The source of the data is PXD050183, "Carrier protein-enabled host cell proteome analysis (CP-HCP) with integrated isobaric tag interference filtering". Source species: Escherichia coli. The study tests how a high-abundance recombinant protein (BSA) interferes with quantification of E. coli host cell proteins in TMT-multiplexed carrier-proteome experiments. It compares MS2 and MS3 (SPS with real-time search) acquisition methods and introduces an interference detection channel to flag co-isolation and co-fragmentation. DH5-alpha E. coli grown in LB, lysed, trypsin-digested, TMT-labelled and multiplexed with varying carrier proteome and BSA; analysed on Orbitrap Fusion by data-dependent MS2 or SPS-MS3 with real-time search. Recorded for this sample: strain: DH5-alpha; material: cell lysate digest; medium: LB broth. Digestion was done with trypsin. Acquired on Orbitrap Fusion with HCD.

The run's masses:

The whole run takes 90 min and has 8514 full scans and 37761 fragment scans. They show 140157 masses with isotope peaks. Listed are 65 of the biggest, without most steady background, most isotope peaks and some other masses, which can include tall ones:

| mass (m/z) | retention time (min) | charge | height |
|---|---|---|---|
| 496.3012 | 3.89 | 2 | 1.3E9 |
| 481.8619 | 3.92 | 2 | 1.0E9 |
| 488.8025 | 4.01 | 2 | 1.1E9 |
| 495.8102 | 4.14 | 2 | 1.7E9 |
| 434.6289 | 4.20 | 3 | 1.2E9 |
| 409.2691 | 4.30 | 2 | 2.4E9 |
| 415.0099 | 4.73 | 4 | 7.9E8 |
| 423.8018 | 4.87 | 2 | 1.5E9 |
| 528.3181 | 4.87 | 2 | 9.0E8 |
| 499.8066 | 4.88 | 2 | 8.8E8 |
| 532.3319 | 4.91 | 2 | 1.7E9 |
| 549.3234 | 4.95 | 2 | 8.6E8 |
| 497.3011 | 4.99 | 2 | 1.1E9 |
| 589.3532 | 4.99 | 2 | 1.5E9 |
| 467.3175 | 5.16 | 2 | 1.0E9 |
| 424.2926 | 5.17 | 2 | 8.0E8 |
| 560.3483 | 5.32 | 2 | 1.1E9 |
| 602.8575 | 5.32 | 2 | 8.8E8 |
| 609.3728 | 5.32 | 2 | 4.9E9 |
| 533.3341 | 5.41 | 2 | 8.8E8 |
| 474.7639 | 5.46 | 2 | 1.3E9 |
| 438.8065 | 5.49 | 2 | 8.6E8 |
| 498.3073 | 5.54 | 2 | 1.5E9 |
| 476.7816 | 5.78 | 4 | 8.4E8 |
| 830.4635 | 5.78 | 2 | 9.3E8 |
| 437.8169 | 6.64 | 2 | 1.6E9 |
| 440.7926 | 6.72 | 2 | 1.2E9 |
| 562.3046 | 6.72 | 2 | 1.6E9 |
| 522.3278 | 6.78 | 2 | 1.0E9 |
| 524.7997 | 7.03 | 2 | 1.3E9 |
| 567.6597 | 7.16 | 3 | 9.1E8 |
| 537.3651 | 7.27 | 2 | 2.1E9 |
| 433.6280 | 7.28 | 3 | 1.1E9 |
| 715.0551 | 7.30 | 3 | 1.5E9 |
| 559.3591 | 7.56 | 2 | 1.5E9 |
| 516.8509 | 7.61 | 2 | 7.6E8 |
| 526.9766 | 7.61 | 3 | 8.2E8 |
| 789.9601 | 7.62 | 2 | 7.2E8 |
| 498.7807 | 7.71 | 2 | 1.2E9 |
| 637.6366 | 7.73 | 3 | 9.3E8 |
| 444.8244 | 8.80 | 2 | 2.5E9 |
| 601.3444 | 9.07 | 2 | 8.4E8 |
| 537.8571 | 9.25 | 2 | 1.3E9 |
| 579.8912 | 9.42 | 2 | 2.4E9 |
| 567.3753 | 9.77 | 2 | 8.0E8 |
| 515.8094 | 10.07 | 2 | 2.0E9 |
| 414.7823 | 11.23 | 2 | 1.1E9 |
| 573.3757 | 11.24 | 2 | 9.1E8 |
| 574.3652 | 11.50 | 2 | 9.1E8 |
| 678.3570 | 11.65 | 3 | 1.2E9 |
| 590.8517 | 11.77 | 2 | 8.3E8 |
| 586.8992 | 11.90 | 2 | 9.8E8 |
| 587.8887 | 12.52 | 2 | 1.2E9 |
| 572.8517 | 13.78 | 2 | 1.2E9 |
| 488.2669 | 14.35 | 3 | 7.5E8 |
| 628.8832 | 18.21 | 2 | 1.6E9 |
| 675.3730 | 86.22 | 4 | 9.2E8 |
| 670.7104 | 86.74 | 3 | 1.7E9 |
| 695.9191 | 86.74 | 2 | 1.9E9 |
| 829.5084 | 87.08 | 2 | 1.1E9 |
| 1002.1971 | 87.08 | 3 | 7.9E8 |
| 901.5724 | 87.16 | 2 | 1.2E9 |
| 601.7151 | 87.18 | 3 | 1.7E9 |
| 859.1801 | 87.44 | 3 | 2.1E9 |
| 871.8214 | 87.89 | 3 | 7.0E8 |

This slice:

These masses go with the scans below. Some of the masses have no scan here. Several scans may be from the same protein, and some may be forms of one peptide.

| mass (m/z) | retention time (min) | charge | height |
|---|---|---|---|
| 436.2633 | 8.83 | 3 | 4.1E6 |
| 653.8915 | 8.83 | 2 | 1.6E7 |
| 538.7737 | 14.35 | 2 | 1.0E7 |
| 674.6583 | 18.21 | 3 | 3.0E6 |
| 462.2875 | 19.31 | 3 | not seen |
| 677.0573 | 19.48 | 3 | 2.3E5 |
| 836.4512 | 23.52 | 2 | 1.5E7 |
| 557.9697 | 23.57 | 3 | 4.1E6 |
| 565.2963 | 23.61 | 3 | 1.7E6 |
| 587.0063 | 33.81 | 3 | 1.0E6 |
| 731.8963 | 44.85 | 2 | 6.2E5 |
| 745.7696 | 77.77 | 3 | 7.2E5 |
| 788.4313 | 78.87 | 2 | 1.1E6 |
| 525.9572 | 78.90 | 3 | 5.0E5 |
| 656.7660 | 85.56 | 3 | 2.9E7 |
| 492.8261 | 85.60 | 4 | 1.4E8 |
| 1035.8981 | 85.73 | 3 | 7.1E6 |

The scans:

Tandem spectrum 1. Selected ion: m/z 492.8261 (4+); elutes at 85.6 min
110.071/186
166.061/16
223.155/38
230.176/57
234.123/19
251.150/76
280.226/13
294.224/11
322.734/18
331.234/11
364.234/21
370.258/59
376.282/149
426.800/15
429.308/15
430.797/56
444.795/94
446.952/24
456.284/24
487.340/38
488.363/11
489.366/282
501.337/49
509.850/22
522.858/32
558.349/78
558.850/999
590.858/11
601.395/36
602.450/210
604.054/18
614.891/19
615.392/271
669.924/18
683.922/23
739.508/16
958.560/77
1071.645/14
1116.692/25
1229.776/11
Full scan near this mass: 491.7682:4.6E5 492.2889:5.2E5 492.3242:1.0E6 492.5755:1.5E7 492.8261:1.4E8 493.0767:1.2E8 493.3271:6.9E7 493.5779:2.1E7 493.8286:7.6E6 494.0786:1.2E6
Interpretation: [TMT6plex]-K[TMT6plex]GPFIDLHLLK[TMT6plex] - 99%
Annotation:
- imm. H, 110.071
- b1++, 294.224
- b2++, 322.734
- y4++, 370.258
- y1, 376.282
- y5++, 426.800
- b4++, 444.795
- b8+++, 456.284
- y2, 489.366
- b5++, 501.337
- b6++, 558.850
- y3, 602.450
- b7++, 615.392
- b8++, 683.922
- y4, 739.508
- b6, 1116.692
- b7, 1229.776

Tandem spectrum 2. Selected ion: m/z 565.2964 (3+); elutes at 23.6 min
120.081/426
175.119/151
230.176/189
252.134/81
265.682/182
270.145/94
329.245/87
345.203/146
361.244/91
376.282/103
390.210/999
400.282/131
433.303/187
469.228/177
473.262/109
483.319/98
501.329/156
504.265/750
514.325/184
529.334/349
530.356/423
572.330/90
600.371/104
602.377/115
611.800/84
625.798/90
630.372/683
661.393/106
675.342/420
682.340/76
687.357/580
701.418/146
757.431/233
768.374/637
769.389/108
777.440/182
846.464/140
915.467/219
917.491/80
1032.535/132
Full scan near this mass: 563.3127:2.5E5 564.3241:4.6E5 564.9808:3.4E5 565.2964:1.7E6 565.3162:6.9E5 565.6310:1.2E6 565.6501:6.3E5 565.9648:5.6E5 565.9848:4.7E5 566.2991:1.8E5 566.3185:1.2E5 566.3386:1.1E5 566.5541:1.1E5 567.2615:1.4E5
Interpretation: [TMT6plex]-DAGVDIDAGNALVGR plus a sodium ion in place of a proton (+21.982 Da), site not determined - 40%
Annotation:
- y1, 175.119
- b1, 345.203
- b3, 473.262
- y10++, 504.265
- b4, 572.330
- y14++, 675.342
- b5, 687.357
- y8, 757.431

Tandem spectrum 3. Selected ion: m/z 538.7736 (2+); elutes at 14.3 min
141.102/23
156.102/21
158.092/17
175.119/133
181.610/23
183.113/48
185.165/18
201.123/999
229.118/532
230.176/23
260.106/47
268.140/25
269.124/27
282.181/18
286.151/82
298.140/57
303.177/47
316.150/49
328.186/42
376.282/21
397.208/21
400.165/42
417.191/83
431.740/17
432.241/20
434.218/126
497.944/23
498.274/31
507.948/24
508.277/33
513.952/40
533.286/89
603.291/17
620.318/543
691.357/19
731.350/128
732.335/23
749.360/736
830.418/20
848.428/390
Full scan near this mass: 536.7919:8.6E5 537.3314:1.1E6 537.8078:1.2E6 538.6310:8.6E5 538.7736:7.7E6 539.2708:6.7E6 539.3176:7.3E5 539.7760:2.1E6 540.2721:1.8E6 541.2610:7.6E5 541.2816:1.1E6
Interpretation: no peptide assigned

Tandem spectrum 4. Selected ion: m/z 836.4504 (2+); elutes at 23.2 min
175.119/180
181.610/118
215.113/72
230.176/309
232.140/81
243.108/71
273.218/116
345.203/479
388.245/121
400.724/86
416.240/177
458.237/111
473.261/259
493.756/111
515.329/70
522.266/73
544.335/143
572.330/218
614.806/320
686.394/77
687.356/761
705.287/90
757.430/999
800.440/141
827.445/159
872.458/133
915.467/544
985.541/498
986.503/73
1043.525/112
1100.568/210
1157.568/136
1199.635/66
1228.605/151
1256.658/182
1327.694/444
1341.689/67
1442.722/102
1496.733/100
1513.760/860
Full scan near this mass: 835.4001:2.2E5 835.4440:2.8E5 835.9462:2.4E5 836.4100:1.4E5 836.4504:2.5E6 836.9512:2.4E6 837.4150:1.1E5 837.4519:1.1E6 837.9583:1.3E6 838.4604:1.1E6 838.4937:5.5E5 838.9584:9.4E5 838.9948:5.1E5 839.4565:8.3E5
Interpretation: [TMT6plex]-DAGVDIDAGNALVGR - 99%
Annotation:
- y1, 175.119
- y2-NH3, 215.113
- y2, 232.140
- internal AGN, 243.108
- b1, 345.203
- a2, 388.245
- b2, 416.240
- b3, 473.261
- y5, 515.329
- a4, 544.335
- b4, 572.330
- y7, 686.394
- b5, 687.356
- y8, 757.430
- b6, 800.440
- precursor-H2O++, 827.445
- y9, 872.458
- b7, 915.467
- y10, 985.541
- b8, 986.503
- b9, 1043.525
- y11, 1100.568
- b10, 1157.568
- y12, 1199.635
- b11, 1228.605
- y13, 1256.658
- y14, 1327.694
- b12, 1341.689

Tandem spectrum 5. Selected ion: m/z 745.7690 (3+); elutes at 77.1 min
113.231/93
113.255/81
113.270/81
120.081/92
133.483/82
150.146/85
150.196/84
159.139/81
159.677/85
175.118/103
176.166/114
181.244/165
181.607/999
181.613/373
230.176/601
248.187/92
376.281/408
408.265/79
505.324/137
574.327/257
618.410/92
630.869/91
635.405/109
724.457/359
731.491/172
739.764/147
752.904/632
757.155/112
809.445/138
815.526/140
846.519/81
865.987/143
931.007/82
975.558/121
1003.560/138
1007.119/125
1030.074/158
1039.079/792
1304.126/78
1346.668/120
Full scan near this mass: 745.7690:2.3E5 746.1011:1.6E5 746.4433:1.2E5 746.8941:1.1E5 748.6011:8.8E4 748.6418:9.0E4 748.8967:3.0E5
Interpretation: [TMT6plex]-SETK[TMT6plex]NELEDLLEK[TMT6plex] - 99%
Annotation:
- y1, 376.281
- y2, 505.324
- b6++, 574.327
- y3, 618.410
- b7++, 630.869
- y4, 731.491
- precursor-H2O+++, 739.764
- b9++, 752.904
- b10++, 809.445
- y5, 846.519
- b11++, 865.987
- y6, 975.558

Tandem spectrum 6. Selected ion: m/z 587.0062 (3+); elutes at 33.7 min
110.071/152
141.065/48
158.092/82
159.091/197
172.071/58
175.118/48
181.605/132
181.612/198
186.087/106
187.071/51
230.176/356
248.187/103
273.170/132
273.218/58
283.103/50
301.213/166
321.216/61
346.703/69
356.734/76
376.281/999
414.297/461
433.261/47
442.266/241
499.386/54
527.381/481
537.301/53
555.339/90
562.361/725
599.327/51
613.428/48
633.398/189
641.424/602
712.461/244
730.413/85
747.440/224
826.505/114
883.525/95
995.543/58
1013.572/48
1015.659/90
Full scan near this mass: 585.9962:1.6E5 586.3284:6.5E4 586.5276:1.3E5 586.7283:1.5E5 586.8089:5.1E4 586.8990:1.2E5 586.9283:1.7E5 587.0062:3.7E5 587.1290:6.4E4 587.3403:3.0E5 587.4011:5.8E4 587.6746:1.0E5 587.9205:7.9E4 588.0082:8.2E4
Interpretation: [TMT6plex]-ALLNANGENAWK[TMT6plex] - 99%
Annotation:
- internal NA-CO, 158.092
- imm. W, 159.091
- internal NG, 172.071
- internal NA, 186.087
- internal GE, 187.071
- y2-NH3++, 273.170
- a1, 273.218
- b1, 301.213
- y1, 376.281
- b2, 414.297
- a3, 499.386
- b3, 527.381
- y2, 562.361
- a4, 613.428
- y3, 633.398
- b4, 641.424
- b5, 712.461
- y4-NH3, 730.413
- y4, 747.440
- b6, 826.505
- b7, 883.525
- b8-NH3, 995.543

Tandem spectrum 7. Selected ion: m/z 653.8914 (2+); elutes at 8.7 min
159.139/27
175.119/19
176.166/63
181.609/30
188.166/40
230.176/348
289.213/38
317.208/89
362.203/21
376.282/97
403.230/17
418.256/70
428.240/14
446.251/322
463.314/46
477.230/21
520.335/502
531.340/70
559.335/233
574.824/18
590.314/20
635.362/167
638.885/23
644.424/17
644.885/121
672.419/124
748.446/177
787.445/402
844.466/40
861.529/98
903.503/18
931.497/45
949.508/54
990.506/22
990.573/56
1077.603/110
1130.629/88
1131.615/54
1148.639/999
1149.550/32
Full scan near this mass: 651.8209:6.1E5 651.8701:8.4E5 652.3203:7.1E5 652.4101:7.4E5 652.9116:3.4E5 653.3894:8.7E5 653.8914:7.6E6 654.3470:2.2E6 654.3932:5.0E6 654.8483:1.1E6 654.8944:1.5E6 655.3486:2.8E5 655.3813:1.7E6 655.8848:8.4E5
Interpretation: [TMT6plex]-SEIIDGSK[TMT6plex] - 99%
Annotation:
- a1, 289.213
- b1, 317.208
- y1, 376.282
- a2, 418.256
- b2-H2O, 428.240
- b2, 446.251
- y2, 463.314
- y3, 520.335
- a3, 531.340
- b3, 559.335
- y4, 635.362
- a4, 644.424
- precursor-H2O++, 644.885
- b4, 672.419
- y5, 748.446
- b5, 787.445
- b6, 844.466
- y6, 861.529
- a7, 903.503
- b7, 931.497
- y7, 990.573

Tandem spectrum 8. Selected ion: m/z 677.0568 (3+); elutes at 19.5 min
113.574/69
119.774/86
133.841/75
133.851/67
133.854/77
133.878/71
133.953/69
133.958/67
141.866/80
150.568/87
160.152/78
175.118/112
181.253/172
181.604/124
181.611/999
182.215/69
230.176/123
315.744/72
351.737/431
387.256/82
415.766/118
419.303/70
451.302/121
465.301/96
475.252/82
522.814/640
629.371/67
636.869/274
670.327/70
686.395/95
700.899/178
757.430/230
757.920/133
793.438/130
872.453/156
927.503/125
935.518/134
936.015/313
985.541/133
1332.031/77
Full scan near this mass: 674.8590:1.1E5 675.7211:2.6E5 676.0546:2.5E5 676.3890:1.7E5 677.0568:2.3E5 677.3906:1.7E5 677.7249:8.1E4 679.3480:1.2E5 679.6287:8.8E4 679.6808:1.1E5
Compared with scan 4, the neutral mass is about 357.26 Da heavier. Shared peaks include that scan's y1, y7, y8, y9 and y10.
Interpretation: [TMT6plex]-K[TMT6plex]DAGVDIDAGNALVGR - 99%
Annotation:
- y1, 175.118
- b2++, 351.737
- b3++, 387.256
- b4++, 415.766
- b5++, 465.301
- b6++, 522.814
- y6, 629.371
- b8++, 636.869
- y7, 686.395
- b10++, 700.899
- y8, 757.430
- b11++, 757.920
- b12++, 793.438
- y9, 872.453
- y10, 985.541

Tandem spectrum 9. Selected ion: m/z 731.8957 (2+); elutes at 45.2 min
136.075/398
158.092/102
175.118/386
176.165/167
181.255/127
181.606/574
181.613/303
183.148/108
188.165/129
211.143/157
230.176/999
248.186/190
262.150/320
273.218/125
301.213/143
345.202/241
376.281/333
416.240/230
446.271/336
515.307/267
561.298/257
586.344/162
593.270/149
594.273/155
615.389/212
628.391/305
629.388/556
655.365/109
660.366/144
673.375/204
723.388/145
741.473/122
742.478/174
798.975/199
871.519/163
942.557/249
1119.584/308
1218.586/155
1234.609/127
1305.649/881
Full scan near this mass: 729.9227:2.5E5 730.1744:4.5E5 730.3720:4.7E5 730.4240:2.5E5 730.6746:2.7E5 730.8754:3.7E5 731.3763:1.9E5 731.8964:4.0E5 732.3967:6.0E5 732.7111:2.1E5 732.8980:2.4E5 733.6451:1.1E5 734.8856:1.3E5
Interpretation: [TMT6plex]-DAVLIEAMESR - 99%
Annotation:
- y1-NH3, 158.092
- y1, 175.118
- y2, 262.150
- b1, 345.202
- b2, 416.240
- b3, 515.307
- y5, 593.270
- b4, 628.391
- precursor-NH3++, 723.388
- b5, 741.473

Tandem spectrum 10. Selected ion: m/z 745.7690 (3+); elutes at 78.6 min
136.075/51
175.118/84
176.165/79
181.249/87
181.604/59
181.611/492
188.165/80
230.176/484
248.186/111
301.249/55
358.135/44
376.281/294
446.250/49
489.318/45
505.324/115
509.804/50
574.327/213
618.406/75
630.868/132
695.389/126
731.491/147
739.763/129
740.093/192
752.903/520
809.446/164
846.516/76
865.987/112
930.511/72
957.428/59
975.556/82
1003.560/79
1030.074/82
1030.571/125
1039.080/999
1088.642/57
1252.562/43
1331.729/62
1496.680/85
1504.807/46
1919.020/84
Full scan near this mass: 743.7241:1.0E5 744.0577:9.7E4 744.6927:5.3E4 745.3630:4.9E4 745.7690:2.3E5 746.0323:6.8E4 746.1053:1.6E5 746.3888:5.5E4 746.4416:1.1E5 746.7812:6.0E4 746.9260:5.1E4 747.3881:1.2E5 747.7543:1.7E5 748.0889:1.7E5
The same precursor as scan 5, but 2 min later. The peaks in common include scan 5's b10++, b11++, y1, y2, y3, y4, y5 and y6.
Interpretation: [TMT6plex]-SETK[TMT6plex]NELEDLLEK[TMT6plex] - 99%
Annotation:
- y1, 376.281
- b2, 446.250
- y2, 505.324
- b5++, 509.804
- b6++, 574.327
- y3, 618.406
- b7++, 630.868
- b8++, 695.389
- y4, 731.491
- precursor-H2O+++, 739.763
- precursor-NH3+++, 740.093
- b9++, 752.903
- b10++, 809.446
- y5, 846.516
- b11++, 865.987
- b12++, 930.511
- y6, 975.556
- y7, 1088.642
- y9, 1331.729
- b9, 1504.807

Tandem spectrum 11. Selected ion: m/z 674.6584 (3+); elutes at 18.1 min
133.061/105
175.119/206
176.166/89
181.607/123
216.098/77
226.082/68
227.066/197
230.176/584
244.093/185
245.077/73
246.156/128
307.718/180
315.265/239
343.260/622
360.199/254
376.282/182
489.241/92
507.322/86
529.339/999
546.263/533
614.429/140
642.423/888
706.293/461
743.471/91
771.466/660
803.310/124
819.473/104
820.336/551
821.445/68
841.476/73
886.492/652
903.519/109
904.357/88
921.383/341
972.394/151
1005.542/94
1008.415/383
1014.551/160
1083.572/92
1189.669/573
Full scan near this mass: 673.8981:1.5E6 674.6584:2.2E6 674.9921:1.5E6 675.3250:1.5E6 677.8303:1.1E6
Interpretation: [TMT6plex]-IWIEDQSTNC[Carbamidomethyl]GENAR - 99%
Annotation:
- y1, 175.119
- internal QS, 216.098
- internal ED-H2O, 227.066
- internal DQ, 244.093
- internal ED, 245.077
- y2, 246.156
- y3, 360.199
- y4, 489.241
- y5, 546.263
- a3, 614.429
- b3, 642.423
- y6, 706.293
- b4, 771.466
- y7-NH3, 803.310
- y7, 820.336
- b5, 886.492
- y8-NH3, 904.357
- y8, 921.383
- y9, 1008.415
- b6, 1014.551
- b7-H2O, 1083.572

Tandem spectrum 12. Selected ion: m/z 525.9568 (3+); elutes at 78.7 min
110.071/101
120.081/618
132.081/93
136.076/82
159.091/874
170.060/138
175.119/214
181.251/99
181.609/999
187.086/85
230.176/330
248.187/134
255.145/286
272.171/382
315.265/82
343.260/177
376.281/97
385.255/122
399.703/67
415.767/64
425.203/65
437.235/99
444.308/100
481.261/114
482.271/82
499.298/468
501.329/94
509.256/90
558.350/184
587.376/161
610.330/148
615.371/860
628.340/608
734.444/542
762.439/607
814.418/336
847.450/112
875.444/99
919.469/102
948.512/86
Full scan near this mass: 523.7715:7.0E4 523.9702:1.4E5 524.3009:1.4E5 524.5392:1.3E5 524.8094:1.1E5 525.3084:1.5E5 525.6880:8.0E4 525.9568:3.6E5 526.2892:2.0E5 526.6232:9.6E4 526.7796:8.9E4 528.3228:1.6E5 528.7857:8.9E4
Interpretation: [TMT6plex]-LTGGGFWENIPR - 99%
Annotation:
- imm. F, 120.081
- imm. W, 159.091
- y1, 175.119
- y2-NH3, 255.145
- y2, 272.171
- y3, 385.255
- y4-NH3, 482.271
- y4, 499.298
- b4, 558.350
- y5-H2O, 610.330
- b5, 615.371
- y5, 628.340
- b6, 762.439
- y6, 814.418
- b7, 948.512

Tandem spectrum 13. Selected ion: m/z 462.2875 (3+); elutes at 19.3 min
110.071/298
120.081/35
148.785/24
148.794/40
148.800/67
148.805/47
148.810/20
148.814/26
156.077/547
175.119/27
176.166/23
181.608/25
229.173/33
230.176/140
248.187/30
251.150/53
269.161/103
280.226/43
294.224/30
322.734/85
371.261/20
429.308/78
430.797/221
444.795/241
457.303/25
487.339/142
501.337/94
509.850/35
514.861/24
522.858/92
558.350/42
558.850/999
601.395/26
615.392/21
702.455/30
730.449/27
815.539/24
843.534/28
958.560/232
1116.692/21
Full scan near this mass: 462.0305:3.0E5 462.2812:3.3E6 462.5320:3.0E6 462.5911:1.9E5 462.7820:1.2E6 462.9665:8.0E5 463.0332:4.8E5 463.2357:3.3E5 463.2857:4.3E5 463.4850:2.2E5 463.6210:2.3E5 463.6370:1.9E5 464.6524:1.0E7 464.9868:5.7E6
Relative to scan 1, the neutral mass is about 583.43 Da lighter. Recurring here: scan 1's b1++, b2++, b4++, b5++, b6, b6++ and b7++. Shifted by that mass: scan 1's y4 to 156.077 (y1 here).
Interpretation: [TMT6plex]-K[TMT6plex]GPFIDLH - 99%
Annotation:
- imm. H, 110.071
- imm. F, 120.081
- y1, 156.077
- y2, 269.161
- b1++, 294.224
- b2++, 322.734
- b3++, 371.261
- b4++, 444.795
- b5++, 501.337
- b6++, 558.850
- b7++, 615.392
- b6, 1116.692

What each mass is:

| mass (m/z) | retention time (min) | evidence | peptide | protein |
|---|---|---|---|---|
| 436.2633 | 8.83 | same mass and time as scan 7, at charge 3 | [TMT6plex]-SEIIDGSK[TMT6plex] | purM |
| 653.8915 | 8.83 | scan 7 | [TMT6plex]-SEIIDGSK[TMT6plex] | purM |
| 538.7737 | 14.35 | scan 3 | unassigned | - |
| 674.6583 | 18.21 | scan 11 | [TMT6plex]-IWIEDQSTNC[Carbamidomethyl]GENAR | ydcF |
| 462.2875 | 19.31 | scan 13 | [TMT6plex]-K[TMT6plex]GPFIDLH | rpsS |
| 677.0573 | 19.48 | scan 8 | [TMT6plex]-K[TMT6plex]DAGVDIDAGNALVGR | purM |
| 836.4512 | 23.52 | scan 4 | [TMT6plex]-DAGVDIDAGNALVGR | purM |
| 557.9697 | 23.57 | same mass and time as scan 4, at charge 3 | [TMT6plex]-DAGVDIDAGNALVGR | purM |
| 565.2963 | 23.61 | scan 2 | [TMT6plex]-DAGVDIDAGNALVGR and a sodium ion in place of a proton (+21.982 Da), position not fixed by the fragments (only a guess) | purM, if the peptide is right |
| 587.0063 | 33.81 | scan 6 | [TMT6plex]-ALLNANGENAWK[TMT6plex] | purM |
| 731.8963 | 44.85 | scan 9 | [TMT6plex]-DAVLIEAMESR | ydcF |
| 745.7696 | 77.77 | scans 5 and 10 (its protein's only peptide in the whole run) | [TMT6plex]-SETK[TMT6plex]NELEDLLEK[TMT6plex] | sseB (rests on one peptide) |
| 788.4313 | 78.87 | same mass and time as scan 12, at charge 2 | [TMT6plex]-LTGGGFWENIPR | purM |
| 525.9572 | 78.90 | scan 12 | [TMT6plex]-LTGGGFWENIPR | purM |
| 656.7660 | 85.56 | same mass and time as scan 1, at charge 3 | [TMT6plex]-K[TMT6plex]GPFIDLHLLK[TMT6plex] | rpsS |
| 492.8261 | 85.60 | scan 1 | [TMT6plex]-K[TMT6plex]GPFIDLHLLK[TMT6plex] | rpsS |
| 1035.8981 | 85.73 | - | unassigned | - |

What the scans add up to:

- Scans 1 and 13: 2 peptides of Small ribosomal subunit protein uS19 (rpsS, P0A7U5). These scans cover residues 7-17 of its 92 residues.
- Scans 4, 6, 7, 8 and 12: 5 peptides of Phosphoribosylformylglycinamidine cyclo-ligase (purM, Q8XAC5). These scans cover residues 10-25, 167-174, 248-259 and 318-329 of its 345 residues. Scan 2 may belong here too.
- Scans 9 and 11: 2 peptides of Protein YdcF (ydcF, P34209). These scans cover residues 117-131 and 253-263 of its 266 residues.